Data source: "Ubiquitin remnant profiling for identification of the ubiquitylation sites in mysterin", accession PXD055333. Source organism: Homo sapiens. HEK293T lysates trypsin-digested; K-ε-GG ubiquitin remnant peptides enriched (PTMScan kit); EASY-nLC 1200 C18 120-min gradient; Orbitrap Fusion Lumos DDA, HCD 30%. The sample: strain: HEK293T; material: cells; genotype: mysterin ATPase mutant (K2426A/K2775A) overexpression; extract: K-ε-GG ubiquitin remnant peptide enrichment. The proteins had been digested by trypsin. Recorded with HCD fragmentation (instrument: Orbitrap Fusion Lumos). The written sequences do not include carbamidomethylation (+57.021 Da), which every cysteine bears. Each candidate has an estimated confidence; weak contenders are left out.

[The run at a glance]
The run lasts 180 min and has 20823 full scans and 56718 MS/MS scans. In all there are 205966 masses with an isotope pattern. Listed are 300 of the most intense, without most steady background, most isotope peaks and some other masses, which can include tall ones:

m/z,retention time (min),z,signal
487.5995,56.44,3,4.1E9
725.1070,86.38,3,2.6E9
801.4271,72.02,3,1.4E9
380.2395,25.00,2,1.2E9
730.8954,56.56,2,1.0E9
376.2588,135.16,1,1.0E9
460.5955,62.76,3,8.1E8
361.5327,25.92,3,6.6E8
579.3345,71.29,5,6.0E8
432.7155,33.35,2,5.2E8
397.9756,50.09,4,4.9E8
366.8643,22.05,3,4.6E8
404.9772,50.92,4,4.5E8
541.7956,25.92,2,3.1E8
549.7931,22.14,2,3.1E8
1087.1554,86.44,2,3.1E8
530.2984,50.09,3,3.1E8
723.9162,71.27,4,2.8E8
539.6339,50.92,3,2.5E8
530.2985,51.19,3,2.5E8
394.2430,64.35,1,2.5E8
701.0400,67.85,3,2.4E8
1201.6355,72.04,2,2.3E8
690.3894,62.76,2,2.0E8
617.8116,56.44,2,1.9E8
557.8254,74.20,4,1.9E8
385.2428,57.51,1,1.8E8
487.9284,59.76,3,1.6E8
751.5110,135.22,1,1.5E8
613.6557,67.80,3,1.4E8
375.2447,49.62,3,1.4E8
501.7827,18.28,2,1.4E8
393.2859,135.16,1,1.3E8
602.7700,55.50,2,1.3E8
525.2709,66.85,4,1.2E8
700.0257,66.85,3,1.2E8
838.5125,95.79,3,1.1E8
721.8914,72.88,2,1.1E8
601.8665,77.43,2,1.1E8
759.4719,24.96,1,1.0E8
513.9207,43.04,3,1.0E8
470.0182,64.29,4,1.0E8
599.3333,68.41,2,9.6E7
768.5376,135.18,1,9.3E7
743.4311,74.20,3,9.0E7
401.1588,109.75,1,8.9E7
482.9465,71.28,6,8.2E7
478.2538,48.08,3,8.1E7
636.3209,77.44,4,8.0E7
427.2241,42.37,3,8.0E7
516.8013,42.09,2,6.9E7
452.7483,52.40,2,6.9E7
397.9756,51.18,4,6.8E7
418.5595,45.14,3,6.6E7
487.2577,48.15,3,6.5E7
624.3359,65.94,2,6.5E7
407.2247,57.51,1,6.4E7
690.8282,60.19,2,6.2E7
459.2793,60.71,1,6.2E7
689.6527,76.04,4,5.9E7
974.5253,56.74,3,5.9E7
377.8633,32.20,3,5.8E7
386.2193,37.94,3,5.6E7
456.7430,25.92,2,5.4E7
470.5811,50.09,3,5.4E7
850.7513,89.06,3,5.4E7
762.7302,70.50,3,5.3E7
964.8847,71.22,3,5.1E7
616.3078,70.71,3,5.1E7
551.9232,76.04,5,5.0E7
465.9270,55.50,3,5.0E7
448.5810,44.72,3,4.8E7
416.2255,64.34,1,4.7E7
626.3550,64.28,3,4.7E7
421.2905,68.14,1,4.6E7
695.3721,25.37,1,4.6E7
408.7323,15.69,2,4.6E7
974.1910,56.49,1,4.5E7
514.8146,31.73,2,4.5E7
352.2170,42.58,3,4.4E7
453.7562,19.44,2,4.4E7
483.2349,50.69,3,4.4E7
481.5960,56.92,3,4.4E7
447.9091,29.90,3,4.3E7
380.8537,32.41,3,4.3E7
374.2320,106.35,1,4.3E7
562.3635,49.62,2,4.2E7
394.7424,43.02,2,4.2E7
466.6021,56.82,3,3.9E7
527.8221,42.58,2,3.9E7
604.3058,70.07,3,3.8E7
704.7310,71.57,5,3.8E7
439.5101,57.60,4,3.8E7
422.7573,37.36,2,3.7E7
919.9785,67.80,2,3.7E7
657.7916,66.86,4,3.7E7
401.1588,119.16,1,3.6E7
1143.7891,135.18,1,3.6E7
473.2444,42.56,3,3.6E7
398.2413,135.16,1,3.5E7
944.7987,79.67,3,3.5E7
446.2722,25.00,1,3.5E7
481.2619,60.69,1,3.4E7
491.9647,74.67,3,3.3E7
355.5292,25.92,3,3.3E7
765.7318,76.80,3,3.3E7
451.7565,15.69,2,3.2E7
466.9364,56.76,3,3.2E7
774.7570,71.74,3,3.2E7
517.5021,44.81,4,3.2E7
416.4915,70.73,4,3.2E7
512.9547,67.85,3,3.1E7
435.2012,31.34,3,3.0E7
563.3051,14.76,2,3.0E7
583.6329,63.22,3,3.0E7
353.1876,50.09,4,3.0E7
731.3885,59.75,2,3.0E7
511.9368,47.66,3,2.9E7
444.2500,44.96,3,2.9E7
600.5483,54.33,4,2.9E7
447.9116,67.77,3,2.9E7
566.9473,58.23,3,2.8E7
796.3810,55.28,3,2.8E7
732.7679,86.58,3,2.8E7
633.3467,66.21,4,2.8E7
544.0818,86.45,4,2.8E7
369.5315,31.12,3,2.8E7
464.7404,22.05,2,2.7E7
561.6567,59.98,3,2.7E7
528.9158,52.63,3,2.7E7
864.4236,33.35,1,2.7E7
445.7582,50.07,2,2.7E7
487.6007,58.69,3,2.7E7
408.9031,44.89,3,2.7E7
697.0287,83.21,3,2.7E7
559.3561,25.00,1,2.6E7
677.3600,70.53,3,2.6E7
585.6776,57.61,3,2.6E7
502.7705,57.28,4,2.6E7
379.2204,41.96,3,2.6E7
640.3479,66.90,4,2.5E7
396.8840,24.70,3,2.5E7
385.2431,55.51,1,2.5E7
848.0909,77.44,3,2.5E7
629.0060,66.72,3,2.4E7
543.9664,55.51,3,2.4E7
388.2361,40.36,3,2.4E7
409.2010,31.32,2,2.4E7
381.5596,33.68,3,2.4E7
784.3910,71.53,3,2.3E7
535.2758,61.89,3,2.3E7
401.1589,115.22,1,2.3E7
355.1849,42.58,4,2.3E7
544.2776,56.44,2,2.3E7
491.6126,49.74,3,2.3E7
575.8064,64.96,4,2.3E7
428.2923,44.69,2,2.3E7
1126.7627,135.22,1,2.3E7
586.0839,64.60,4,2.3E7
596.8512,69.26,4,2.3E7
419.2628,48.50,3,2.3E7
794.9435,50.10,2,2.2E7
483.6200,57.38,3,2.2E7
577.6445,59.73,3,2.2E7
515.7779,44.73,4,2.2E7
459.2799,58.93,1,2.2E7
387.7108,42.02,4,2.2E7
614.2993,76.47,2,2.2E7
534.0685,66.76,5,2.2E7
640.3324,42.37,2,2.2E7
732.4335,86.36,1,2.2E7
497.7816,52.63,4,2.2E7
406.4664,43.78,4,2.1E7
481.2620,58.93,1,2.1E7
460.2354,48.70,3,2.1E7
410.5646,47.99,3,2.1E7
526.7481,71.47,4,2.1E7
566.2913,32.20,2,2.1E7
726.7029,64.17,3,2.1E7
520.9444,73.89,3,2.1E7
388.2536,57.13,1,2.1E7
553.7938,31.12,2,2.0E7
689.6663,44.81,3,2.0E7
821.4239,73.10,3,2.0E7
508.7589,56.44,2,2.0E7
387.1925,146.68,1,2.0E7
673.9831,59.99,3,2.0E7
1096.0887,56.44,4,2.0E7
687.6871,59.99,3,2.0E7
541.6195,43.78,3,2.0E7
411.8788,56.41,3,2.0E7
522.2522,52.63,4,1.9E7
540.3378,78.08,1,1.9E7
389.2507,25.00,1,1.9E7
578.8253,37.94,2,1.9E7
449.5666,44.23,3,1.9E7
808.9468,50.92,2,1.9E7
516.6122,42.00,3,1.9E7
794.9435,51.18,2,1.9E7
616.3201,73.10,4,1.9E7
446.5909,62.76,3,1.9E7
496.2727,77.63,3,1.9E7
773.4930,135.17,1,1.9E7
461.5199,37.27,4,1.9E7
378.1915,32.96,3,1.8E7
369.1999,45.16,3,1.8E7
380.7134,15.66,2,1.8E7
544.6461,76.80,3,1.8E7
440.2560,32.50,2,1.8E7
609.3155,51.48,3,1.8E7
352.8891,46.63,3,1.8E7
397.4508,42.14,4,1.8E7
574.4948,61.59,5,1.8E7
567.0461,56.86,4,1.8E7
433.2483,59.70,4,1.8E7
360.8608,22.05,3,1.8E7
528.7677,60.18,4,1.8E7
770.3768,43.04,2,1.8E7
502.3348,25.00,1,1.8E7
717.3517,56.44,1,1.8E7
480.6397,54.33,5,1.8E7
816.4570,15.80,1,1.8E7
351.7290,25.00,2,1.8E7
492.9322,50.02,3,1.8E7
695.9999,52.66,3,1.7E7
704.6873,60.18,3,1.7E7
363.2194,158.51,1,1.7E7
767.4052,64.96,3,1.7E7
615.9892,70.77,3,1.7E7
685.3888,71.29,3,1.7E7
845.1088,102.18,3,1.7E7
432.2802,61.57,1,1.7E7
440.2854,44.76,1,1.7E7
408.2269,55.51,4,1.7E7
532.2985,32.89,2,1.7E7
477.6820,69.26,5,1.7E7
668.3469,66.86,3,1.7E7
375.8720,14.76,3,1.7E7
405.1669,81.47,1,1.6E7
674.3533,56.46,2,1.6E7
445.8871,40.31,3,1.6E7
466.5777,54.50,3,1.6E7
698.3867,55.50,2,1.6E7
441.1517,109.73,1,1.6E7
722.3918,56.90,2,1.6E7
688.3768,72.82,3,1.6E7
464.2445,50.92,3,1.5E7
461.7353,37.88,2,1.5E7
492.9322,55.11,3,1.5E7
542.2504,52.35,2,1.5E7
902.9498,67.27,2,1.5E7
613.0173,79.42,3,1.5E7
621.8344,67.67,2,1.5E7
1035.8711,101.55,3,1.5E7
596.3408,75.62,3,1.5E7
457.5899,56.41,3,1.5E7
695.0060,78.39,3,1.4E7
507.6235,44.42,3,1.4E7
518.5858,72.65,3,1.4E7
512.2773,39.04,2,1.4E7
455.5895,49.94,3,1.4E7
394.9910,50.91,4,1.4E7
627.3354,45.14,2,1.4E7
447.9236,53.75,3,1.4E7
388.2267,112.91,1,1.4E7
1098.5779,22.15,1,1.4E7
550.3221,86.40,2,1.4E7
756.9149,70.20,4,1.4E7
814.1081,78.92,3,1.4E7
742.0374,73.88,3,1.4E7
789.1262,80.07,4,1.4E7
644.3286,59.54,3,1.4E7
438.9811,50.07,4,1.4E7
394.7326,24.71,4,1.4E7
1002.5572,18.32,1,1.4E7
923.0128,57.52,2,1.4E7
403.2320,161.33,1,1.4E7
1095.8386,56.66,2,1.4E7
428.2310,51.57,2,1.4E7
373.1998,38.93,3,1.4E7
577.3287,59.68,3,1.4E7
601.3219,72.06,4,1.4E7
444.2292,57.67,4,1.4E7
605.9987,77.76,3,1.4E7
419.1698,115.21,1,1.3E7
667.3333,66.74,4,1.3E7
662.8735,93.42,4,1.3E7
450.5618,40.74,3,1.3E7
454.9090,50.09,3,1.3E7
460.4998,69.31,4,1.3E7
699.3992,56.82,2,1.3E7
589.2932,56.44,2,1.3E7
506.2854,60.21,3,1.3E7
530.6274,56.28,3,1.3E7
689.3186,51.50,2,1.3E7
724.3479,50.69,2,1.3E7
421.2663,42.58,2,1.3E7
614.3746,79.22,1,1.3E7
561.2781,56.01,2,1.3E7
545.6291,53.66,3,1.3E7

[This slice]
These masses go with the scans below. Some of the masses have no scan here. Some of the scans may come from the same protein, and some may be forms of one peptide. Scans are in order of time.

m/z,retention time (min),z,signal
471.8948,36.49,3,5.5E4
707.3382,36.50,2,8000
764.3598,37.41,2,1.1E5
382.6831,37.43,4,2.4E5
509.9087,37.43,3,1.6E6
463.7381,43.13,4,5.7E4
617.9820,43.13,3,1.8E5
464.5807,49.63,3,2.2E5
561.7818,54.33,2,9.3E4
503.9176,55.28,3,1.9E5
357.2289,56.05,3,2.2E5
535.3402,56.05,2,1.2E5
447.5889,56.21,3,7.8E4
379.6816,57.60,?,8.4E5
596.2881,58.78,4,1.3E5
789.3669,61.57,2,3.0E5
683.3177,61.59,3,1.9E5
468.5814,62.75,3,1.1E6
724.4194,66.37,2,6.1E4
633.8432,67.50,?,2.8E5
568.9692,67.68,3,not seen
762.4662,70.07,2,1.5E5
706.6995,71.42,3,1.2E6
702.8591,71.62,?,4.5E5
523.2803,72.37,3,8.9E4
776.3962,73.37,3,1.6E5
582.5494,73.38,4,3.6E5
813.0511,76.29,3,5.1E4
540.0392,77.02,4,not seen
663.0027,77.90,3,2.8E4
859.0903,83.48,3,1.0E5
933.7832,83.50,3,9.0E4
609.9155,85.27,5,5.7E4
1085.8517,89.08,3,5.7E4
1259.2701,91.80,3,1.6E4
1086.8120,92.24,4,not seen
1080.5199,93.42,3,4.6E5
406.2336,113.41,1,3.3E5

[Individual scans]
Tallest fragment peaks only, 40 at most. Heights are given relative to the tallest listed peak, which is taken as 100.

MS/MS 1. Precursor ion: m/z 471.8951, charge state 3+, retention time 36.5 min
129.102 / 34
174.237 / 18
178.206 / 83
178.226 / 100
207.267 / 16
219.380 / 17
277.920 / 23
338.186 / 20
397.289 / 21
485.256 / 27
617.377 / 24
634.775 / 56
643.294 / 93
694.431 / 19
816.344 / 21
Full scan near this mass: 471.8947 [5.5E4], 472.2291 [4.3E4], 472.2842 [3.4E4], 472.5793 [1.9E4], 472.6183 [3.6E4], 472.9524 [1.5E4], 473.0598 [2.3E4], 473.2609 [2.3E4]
Interpretation: KTRPDGNCFYR
Estimated probability: 90%
Fragment annotation:
y10 2+	643.294
y10-NH3 2+	634.775
y3	485.256
y6	816.344
y2	338.186

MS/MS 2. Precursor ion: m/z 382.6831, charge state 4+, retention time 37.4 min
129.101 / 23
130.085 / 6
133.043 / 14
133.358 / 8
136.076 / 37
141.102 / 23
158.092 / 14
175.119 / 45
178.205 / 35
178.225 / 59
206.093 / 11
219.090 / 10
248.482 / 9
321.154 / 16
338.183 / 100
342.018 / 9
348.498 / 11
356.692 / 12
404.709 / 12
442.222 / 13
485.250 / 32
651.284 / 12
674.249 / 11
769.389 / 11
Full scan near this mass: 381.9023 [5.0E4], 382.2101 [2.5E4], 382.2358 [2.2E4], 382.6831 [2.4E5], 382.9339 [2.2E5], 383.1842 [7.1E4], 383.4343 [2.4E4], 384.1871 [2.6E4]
Interpretation: K[+114.0429]TRPDGNCFYR
Estimated probability: 99%
Fragment annotation:
y2	338.183
y1	175.119
immonium Y	136.076
y3	485.250
y2-NH3	321.154
y1-NH3	158.092
immonium C(cam)	133.043
b7 2+	442.222
b5 2+	356.692
b6	769.389
b8 3+	348.498

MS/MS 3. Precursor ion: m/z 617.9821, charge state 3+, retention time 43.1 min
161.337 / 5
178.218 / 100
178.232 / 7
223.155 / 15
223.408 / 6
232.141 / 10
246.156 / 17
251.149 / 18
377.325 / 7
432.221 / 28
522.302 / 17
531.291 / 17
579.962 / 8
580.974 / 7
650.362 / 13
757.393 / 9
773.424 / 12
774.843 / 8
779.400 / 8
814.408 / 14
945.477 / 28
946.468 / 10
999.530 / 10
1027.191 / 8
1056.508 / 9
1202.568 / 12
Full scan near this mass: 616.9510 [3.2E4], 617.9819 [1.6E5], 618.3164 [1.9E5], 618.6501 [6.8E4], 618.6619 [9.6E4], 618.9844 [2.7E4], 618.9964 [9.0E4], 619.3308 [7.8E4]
Interpretation: HLSIAQEQGDK[+114.0429]VGEAR
Estimated probability: 99%
Fragment annotation:
y8	945.477
y4	432.221
b2	251.149
y5	531.291
b5	522.302
y2	246.156
a2	223.155
b6	650.362
y10	1202.568
y6	773.424
b9-H2O	946.468
y9-NH3	1056.508
b7	779.400

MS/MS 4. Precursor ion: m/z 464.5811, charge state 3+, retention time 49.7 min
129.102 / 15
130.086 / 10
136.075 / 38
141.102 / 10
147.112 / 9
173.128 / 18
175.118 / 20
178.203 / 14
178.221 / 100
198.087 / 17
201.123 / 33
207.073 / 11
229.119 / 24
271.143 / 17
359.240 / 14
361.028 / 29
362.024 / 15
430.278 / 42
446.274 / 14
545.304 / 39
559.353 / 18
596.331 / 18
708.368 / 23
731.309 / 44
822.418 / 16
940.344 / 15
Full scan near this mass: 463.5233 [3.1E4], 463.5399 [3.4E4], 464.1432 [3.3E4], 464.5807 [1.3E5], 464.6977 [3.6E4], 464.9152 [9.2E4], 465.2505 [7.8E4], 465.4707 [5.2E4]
Interpretation: VEVK[+114.0429]NYDAALR
Estimated probability: 99%
Fragment annotation:
y4	430.278
y5	545.304
immonium Y	136.075
a2	201.123
b2	229.119
y6	708.368
y1	175.118
y7	822.418
y3	359.240

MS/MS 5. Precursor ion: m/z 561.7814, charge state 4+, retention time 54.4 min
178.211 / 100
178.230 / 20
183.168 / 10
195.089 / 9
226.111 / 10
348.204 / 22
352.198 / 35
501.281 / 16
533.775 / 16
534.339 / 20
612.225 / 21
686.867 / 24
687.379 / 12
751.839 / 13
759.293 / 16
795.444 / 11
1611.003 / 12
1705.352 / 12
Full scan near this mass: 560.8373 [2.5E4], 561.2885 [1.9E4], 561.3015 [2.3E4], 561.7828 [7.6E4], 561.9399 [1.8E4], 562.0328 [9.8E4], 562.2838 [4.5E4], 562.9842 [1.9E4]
Interpretation: HTDEEFLK[+114.0429]QASSQKPAWK
Estimated probability: 35%
Lower-ranked matches: HTDEEFLKQASSQK[+114.0429]PAWK (20%); something unlisted (45%)
The peaks do not settle the modification site.
Fragment annotation under the best match:
y11 2+	686.867
b5	612.225
y4	501.281
b6	759.293

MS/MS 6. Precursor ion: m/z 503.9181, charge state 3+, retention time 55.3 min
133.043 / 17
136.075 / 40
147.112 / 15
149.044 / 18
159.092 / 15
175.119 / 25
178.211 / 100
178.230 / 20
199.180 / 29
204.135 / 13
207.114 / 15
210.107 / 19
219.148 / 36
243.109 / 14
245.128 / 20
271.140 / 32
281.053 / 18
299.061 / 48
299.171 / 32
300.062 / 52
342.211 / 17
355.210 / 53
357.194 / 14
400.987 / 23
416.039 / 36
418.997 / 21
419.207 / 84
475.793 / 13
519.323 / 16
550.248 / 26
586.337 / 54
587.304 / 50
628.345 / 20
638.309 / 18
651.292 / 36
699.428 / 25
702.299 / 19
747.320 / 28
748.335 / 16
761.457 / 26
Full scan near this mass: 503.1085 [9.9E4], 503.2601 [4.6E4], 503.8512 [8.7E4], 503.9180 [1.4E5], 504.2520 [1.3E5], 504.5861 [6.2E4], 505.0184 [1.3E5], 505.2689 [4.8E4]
Interpretation: VK[+114.0429]PFICTMPM[+15.9949]R
Estimated probability: 99%
Fragment annotation:
y3	419.207
b4	586.337
y3-CH4SO	355.210
y5	651.292
y4	550.248
b5	699.428
y1	175.119
y3 2+	210.107
immonium C(cam)	133.043
b2	342.211

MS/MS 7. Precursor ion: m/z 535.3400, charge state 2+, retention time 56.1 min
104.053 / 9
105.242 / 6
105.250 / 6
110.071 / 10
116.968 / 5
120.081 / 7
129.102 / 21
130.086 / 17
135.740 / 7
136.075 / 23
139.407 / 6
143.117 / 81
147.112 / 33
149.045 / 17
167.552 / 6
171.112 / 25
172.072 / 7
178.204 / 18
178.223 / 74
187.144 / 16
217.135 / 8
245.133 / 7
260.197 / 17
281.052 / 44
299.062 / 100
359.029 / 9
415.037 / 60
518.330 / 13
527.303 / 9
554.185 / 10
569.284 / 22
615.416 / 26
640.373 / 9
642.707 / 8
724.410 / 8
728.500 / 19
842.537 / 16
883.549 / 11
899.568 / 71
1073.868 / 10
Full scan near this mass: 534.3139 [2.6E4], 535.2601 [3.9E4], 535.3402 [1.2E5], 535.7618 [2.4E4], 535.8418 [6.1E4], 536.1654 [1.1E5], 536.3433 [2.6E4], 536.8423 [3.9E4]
Interpretation: GLGNLK[+114.0429]ILK
Estimated probability: 99%
Fragment annotation:
a2	143.117
y7	899.568
y1	147.112
y4	615.416
b2	171.112
y1-H2O	129.102
y5	728.500
y1-NH3	130.086
y2	260.197
y6	842.537

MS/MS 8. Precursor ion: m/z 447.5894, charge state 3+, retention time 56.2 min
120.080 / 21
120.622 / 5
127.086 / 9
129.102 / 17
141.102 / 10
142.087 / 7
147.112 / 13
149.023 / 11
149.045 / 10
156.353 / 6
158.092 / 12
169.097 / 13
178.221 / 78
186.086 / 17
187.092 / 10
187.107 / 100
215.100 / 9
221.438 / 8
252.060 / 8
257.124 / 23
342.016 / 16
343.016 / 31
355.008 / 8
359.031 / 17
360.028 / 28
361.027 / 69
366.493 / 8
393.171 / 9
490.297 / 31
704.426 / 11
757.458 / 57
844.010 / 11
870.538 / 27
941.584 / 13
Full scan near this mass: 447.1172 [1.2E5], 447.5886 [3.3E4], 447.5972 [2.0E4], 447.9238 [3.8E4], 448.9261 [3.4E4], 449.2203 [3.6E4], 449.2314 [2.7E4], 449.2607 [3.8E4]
Interpretation: none found

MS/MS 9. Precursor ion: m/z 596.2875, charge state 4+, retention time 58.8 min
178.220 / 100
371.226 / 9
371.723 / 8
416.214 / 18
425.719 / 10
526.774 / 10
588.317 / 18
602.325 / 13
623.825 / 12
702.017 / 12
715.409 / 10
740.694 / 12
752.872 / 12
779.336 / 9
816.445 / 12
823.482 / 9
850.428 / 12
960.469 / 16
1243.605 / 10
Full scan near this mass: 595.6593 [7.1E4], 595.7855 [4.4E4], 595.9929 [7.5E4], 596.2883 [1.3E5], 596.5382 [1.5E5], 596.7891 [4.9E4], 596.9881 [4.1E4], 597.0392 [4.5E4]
Interpretation: YDGKWEVEEMK[+114.0429]ESKLPGDK
Estimated probability: 60%
Lower-ranked matches: YDGKWEVEEMKESK[+114.0429]LPGDK (30%)
The peaks do not settle the modification site.
Fragment annotation under the best match:
y4	416.214
y12 2+	752.872
y17 3+	702.017
y10 2+	623.825
b6	779.336

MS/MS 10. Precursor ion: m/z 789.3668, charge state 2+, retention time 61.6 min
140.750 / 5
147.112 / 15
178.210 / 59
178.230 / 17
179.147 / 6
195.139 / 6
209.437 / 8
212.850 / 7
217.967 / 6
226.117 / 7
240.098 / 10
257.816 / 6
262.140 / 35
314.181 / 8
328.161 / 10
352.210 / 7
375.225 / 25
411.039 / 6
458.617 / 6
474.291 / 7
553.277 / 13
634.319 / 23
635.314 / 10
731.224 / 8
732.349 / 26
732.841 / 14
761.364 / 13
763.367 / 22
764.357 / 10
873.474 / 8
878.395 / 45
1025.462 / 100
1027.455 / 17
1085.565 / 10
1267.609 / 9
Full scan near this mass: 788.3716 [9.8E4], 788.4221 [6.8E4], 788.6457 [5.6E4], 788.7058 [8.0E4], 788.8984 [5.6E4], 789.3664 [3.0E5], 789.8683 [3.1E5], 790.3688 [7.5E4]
Interpretation: [-17.0265]-QQAK[+114.0429]FDECVLDK
Estimated probability: 99%
Fragment annotation:
y8	1025.462
y7	878.395
y2	262.140
y3	375.225
y5	634.319
y6	763.367
y1	147.112
b4	553.277
b2	240.098
y9	1267.609
int AK[+114.0429]	314.181
y4	474.291

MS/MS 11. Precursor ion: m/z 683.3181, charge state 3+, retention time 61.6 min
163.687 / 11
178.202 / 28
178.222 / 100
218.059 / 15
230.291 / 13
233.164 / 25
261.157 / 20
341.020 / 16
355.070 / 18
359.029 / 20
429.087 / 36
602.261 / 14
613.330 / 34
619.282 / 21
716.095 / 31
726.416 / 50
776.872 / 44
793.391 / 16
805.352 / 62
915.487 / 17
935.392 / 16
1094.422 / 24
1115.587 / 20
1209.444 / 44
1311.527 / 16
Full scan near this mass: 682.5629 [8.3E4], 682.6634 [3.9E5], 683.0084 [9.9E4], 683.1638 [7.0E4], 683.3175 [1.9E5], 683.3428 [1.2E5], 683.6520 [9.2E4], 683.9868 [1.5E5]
Interpretation: LK[+114.0429]EQLLDCEGEDGWNK
Estimated probability: 90%
Fragment annotation:
y7	805.352
b5	726.416
y10	1209.444
b4	613.330
y9	1094.422
y5	619.282
y2	261.157
y5-NH3	602.261

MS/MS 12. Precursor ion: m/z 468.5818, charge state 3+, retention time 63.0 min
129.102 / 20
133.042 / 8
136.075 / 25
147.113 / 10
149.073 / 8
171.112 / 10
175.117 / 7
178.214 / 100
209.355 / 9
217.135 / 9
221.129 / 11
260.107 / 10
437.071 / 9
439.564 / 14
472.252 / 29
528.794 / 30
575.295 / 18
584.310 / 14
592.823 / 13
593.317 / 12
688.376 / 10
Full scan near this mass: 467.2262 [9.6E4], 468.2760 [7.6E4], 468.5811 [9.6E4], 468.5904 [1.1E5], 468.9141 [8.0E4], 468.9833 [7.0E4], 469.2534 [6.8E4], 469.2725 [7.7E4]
Interpretation: no reliable match

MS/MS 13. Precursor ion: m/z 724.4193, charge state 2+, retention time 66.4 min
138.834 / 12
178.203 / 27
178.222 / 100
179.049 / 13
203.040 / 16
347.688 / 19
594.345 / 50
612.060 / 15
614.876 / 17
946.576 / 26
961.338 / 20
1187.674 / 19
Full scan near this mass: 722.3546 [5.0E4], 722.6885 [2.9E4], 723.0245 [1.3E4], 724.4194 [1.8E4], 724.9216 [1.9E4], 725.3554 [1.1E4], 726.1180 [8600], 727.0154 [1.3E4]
Interpretation: LFPGSPAIYK[+114.0429]LK
Estimated probability: 50%
Lower-ranked matches: LFPGSPAIYKLK[+114.0429] (10%); something unlisted (40%)
The peaks do not settle the modification site.
Fragment annotation under the best match:
y10 2+	594.345
y7	946.576
y10	1187.674

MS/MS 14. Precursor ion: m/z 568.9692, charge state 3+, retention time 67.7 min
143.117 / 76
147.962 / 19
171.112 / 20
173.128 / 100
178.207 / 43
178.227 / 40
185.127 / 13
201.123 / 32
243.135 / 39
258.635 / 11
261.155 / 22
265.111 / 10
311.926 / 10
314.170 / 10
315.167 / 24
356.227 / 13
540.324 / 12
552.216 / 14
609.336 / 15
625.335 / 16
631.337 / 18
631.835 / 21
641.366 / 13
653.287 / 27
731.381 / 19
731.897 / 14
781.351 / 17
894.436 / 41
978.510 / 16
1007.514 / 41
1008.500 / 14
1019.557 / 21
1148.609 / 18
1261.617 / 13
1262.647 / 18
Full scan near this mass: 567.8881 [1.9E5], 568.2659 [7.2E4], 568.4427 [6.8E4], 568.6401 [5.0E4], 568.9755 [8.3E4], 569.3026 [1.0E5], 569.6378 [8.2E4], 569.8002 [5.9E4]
Interpretation: GIGDIK[+114.0429]ILQNYDNK
Estimated probability: 99%
Fragment annotation:
a2	143.117
y8	1007.514
y7	894.436
y5	653.287
y2	261.155
b2	171.112
y6	781.351
y9 2+	625.335

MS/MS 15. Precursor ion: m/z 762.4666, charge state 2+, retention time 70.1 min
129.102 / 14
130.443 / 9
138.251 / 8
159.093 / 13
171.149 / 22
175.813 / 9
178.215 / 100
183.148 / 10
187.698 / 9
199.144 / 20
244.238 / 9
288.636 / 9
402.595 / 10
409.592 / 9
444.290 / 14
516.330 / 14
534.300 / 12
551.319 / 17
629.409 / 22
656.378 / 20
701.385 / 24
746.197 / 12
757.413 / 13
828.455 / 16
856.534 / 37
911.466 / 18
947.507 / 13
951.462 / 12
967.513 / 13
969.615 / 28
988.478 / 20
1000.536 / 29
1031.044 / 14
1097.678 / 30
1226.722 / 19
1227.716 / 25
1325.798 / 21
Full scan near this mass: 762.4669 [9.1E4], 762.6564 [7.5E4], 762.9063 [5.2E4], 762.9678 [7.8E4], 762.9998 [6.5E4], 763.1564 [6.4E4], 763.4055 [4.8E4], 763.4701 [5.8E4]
Interpretation: VVVEQLNLLVK[+114.0429]R
Estimated probability: 99%
Fragment annotation:
y6	856.534
y8	1097.678
y7	969.615
y9 isotope	1227.716
y4	629.409
a2	171.149
y10	1325.798
b2	199.144
y9	1226.722
y3	516.330

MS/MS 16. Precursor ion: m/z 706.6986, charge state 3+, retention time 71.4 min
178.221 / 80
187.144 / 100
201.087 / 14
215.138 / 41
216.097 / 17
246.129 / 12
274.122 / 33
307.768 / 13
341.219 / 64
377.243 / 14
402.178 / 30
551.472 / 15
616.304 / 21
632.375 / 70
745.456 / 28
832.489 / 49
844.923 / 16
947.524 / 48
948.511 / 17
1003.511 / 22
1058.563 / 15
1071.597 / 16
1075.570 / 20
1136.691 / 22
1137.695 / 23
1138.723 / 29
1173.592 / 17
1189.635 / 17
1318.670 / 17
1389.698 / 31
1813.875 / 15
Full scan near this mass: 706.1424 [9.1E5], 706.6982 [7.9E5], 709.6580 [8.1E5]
Interpretation: TLSQWIAENQDSLGSK[+114.0429]VK
Estimated probability: 98%
Fragment annotation:
a2	187.144
y5	632.375
y7	832.489
y8	947.524
b2	215.138
y12	1389.698
int SQW	402.178
y6	745.456
b5	616.304
y9	1075.570
int SQ	216.097
y11	1318.670
y10	1189.635
y14 2+	844.923
y9-NH3	1058.563
int AE	201.087

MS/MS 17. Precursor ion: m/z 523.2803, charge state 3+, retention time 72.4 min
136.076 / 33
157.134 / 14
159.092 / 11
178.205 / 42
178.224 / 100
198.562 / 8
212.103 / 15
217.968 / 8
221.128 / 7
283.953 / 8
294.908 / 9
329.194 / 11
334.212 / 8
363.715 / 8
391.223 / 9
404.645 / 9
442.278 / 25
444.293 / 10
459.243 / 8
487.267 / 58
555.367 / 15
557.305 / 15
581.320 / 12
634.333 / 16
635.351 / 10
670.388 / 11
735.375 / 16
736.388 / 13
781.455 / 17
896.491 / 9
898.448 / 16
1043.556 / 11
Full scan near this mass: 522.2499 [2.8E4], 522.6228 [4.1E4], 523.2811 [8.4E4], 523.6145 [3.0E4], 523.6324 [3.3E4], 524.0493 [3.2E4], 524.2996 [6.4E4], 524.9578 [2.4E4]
Interpretation: SNK[+114.0429]LLYTFPGWK
Estimated probability: 90%
Fragment annotation:
y4	487.267
immonium Y	136.076
y5	634.333
y7	898.448
y6	735.375
b4	557.305
b5	670.388
immonium W	159.092
b7-NH3 2+	459.243

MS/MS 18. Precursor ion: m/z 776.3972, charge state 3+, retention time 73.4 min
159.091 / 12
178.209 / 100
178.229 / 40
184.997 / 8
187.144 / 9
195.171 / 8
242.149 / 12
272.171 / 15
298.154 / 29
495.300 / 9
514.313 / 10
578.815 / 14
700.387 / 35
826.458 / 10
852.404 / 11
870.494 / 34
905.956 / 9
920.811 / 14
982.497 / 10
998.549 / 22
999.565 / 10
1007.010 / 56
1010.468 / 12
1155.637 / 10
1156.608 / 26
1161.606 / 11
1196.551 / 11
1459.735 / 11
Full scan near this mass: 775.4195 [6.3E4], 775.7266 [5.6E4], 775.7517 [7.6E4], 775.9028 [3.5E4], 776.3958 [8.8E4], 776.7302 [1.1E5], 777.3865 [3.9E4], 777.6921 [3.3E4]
Interpretation: WKPPMIDNPSYQGIWK[+114.0429]PR
Estimated probability: 99%
Fragment annotation:
y16 2+	1007.010
y4	700.387
y6	870.494
b2-NH3	298.154
y7	998.549
y2	272.171
immonium W	159.091
y8	1161.606
y11	1459.735
y3	514.313
b8	982.497

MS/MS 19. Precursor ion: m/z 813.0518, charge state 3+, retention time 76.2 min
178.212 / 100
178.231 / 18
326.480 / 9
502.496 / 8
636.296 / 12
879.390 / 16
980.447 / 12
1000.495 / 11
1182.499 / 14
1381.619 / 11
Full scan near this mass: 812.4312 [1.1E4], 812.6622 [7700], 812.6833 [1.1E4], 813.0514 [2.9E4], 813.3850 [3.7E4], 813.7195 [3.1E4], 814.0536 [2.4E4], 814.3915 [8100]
Interpretation: K[+114.0429]NFPAIGGTGPTSDTGWGCMLR
Estimated probability: 60%
Lower-ranked matches: something unlisted (40%)
Fragment annotation:
y7	879.390
y10	1182.499
y5	636.296
y8	980.447

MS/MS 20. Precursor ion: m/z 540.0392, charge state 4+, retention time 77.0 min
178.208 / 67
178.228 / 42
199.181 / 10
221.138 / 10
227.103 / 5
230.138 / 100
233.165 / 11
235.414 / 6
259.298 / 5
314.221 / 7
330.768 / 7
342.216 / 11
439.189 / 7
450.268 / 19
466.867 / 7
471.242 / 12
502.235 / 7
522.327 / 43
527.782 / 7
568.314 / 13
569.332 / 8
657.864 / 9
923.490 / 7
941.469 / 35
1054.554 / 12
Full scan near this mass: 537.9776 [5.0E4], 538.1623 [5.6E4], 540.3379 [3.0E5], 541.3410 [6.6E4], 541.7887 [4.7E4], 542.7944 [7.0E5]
Interpretation: K[+114.0429]VPEFQFLIGDEAATHLK
Estimated probability: 90%
Fragment annotation:
y9	941.469
b4	568.314
y10	1054.554
y9 2+	471.242
b2	342.216
y12 2+	657.864
y5	569.332
y10 2+	527.782
int PEFQ	502.235
a2	314.221

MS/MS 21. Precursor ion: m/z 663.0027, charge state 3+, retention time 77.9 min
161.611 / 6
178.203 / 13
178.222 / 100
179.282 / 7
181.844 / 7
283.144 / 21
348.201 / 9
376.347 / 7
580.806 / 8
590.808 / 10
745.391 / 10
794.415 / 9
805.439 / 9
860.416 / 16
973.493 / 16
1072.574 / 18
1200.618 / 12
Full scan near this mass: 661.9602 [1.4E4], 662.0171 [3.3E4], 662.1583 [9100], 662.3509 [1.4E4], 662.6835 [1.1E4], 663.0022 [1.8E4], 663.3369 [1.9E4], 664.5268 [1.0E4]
Interpretation: YFTFEVQVLDDK[+114.0429]NVR
Estimated probability: 90%
Fragment annotation:
a2	283.144
y8	1072.574
y6	860.416
y7	973.493
y9	1200.618
y5	745.391

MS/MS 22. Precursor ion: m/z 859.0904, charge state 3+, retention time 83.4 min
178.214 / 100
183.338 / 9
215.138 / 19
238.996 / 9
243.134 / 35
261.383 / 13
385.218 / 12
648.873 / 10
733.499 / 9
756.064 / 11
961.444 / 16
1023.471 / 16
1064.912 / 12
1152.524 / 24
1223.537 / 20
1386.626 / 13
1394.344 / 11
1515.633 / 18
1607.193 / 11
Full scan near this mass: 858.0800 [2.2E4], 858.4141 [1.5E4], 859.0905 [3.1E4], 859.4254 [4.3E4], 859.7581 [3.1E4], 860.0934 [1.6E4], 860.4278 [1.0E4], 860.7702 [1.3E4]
Interpretation: LELSVLYK[+114.0429]EYAEDDNIYQQK
Estimated probability: 90%
Fragment annotation:
b2	243.134
y9	1152.524
y10	1223.537
a2	215.138
y12	1515.633
y8	1023.471
y11	1386.626
y3-H2O	385.218

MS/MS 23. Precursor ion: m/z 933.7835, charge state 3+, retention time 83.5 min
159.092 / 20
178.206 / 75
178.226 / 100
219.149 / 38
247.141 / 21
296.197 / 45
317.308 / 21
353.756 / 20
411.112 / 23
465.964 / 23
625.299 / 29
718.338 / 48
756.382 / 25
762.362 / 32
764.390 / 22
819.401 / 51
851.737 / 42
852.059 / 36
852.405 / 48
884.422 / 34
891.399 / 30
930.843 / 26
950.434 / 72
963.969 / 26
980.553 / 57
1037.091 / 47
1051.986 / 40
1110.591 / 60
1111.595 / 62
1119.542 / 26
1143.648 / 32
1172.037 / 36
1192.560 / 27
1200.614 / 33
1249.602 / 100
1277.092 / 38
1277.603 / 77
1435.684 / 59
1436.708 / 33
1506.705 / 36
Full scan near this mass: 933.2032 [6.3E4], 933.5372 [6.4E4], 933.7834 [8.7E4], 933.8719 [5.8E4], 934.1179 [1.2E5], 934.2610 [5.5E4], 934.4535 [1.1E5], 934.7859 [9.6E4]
Interpretation: VFPLSCAVQQYAWGK[+114.0429]MGSNSEVAR
Estimated probability: 90%
Fragment annotation:
y11	1249.602
b22 2+	1277.603
y9	950.434
y12	1435.684
y8	819.401
y12 2+	718.338
y22 3+	851.737
y22 2+	1277.092
a2	219.149
y13	1506.705
y20 2+	1172.037
y7	762.362
y11 2+	625.299
y10	1192.560
b2	247.141
immonium W	159.092

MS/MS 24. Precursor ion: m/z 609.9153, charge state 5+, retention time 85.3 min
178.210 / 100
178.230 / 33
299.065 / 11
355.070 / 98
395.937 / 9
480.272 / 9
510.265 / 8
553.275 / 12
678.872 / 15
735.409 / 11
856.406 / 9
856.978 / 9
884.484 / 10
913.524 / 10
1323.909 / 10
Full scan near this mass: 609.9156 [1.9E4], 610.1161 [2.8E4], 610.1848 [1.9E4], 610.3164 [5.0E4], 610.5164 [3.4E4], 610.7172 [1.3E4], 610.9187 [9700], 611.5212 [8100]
Interpretation: QQAK[+114.0429]FDECVLDKLGWVRPDLGELSK
Estimated probability: 55%
Lower-ranked matches: QQAKFDECVLDK[+114.0429]LGWVRPDLGELSK (5%); something unlisted (40%)
The peaks do not settle the modification site.
Fragment annotation under the best match:
y12 2+	678.872
b4-NH3	553.275
y13 2+	735.409
y16 2+	913.524
y15 2+	856.978

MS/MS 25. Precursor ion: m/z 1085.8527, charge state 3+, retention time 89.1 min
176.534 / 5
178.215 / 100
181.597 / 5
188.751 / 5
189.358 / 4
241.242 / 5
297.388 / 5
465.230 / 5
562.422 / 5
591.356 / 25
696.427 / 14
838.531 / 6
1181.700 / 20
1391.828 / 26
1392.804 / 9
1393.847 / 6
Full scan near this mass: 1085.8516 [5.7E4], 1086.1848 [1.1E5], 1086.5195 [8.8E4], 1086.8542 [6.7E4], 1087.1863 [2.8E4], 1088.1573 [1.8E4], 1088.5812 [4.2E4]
Interpretation: TM[+15.9949]LEDLGMDDEGDDDPVPLPNVNAAILK[+114.0429]K
Estimated probability: 25%
Lower-ranked matches: TMLEDLGM[+15.9949]DDEGDDDPVPLPNVNAAILK[+114.0429]K (25%); TM[+15.9949]LEDLGMDDEGDDDPVPLPNVNAAILKK[+114.0429] (10%); something unlisted (40%)
The peaks do not settle the modification site.
Fragment annotation under the best match:
y12	1391.828
y10 2+	591.356
y10	1181.700
y12 2+	696.427

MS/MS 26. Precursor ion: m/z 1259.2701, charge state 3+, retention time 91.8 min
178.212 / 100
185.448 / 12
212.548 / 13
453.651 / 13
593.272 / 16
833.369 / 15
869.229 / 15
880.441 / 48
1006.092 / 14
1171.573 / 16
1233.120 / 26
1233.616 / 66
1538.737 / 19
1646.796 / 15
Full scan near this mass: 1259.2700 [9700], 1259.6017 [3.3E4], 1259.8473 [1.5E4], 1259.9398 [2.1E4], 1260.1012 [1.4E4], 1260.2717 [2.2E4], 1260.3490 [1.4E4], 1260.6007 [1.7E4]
Interpretation: SQEDPYLSIYDPPVPDFTIM[+15.9949]K[+114.0429]TEVPGSVTEYK
Estimated probability: 60%
Lower-ranked matches: something unlisted (40%)
Fragment annotation:
y21 2+ isotope	1233.616
y8	880.441
y21 2+	1233.120
b7	833.369

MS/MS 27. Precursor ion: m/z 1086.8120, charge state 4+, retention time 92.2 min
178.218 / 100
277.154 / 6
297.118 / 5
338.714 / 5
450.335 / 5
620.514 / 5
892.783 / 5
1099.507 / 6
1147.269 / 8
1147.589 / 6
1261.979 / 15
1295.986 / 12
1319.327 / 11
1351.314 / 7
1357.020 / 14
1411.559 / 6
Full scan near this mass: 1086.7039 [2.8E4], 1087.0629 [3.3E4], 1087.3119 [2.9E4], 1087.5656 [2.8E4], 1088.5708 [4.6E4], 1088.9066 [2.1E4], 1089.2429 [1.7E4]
Interpretation: unknown

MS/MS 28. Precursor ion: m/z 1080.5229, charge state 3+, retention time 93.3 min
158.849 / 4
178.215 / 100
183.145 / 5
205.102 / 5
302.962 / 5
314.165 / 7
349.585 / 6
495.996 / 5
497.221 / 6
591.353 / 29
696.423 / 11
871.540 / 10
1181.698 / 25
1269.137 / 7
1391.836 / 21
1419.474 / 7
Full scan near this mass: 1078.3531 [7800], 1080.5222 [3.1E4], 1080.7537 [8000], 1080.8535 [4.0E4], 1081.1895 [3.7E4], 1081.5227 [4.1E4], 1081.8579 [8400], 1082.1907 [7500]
Interpretation: TMLEDLGMDDEGDDDPVPLPNVNAAILK[+114.0429]K
Estimated probability: 50%
Lower-ranked matches: TMLEDLGMDDEGDDDPVPLPNVNAAILKK[+114.0429] (10%); something unlisted (40%)
The peaks do not settle the modification site.
Fragment annotation under the best match:
y10 2+	591.353
y10	1181.698
y12	1391.836
y12 2+	696.423
y7	871.540
a2	205.102

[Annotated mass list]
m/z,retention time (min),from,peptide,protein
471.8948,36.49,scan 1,KTRPDGNCFYR,OTUB1
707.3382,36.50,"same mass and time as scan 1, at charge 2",KTRPDGNCFYR,OTUB1
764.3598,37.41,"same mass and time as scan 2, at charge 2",K[+114.0429]TRPDGNCFYR,OTUB1
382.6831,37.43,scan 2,K[+114.0429]TRPDGNCFYR,OTUB1
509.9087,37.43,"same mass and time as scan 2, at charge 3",K[+114.0429]TRPDGNCFYR,OTUB1
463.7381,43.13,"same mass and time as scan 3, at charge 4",HLSIAQEQGDK[+114.0429]VGEAR,GPSM1
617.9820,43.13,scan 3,HLSIAQEQGDK[+114.0429]VGEAR,GPSM1
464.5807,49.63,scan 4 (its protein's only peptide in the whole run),VEVK[+114.0429]NYDAALR,UTP4 (rests on one peptide)
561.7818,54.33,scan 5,HTDEEFLK[+114.0429]QASSQKPAWK (only a guess),"ILKAP, if the peptide is right"
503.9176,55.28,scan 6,VK[+114.0429]PFICTMPM[+15.9949]R,CFAP20
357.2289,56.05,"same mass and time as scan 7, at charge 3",GLGNLK[+114.0429]ILK,RANBP2 (or a close relative)
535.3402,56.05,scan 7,GLGNLK[+114.0429]ILK,RANBP2 (or a close relative)
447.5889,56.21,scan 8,unknown,-
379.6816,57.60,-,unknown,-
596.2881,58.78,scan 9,YDGKWEVEEMK[+114.0429]ESKLPGDK (site uncertain),CANX
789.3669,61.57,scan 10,[-17.0265]-QQAK[+114.0429]FDECVLDK,NDUFA8
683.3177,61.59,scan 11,LK[+114.0429]EQLLDCEGEDGWNK,RANBP2 (or a close relative)
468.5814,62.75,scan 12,unknown,-
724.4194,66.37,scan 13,LFPGSPAIYK[+114.0429]LK (only a guess),"RANBP2 (or a close relative), if the peptide is right"
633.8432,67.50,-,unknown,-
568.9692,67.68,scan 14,GIGDIK[+114.0429]ILQNYDNK,RANBP2 (or a close relative)
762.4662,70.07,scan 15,VVVEQLNLLVK[+114.0429]R,MPI
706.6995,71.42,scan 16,TLSQWIAENQDSLGSK[+114.0429]VK,MPI
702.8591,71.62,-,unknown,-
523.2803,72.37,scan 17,SNK[+114.0429]LLYTFPGWK,WDR36
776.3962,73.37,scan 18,WKPPMIDNPSYQGIWK[+114.0429]PR,CANX
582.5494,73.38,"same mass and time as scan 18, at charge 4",WKPPMIDNPSYQGIWK[+114.0429]PR,CANX
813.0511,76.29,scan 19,K[+114.0429]NFPAIGGTGPTSDTGWGCMLR (uncertain),"ATG4B, if the peptide is right"
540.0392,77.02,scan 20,K[+114.0429]VPEFQFLIGDEAATHLK,MPI
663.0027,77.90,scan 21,YFTFEVQVLDDK[+114.0429]NVR,CFAP20
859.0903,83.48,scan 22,LELSVLYK[+114.0429]EYAEDDNIYQQK,OTUB1
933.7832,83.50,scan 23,VFPLSCAVQQYAWGK[+114.0429]MGSNSEVAR,MPI
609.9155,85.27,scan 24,QQAK[+114.0429]FDECVLDKLGWVRPDLGELSK (uncertain),"NDUFA8, if the peptide is right"
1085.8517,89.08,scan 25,TM[+15.9949]LEDLGMDDEGDDDPVPLPNVNAAILK[+114.0429]K (only a guess),"SKP1, if the peptide is right"
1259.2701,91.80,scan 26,SQEDPYLSIYDPPVPDFTIM[+15.9949]K[+114.0429]TEVPGSVTEYK (uncertain),"MPI, if the peptide is right"
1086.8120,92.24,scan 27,unknown,-
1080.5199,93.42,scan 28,TMLEDLGMDDEGDDDPVPLPNVNAAILK[+114.0429]K (uncertain),"SKP1, if the peptide is right"
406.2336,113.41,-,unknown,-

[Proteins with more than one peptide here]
- Scans 1, 2 and 22: 2 peptides of Ubiquitin thioesterase OTUB1 (OTUB1, Q96FW1). These scans cover residues 52-71 and 84-94 of its 271 residues.
- Scans 6 and 21: 2 peptides of Cilia- and flagella-associated protein 20 (CFAP20, Q9Y6A4). These scans cover residues 86-100 and 114-124 of its 193 residues.
- Scans 7, 11 and 14: 3 peptides of E3 SUMO-protein ligase RanBP2 (RANBP2, P49792). These scans cover residues 134-149, 2056-2064 and 2353-2366 of its 3224 residues. Each could also come from a close relative. Scan 13 may belong here too.
- Scans 9 and 18: 2 peptides of Calnexin (CANX, P27824). These scans cover residues 100-118 and 383-400 of its 592 residues.
- Scans 15, 16, 20 and 23: 4 peptides of Mannose-6-phosphate isomerase (MPI, P34949). These scans cover residues 6-29, 70-87, 163-180 and 208-219 of its 423 residues. Scan 26 may belong here too.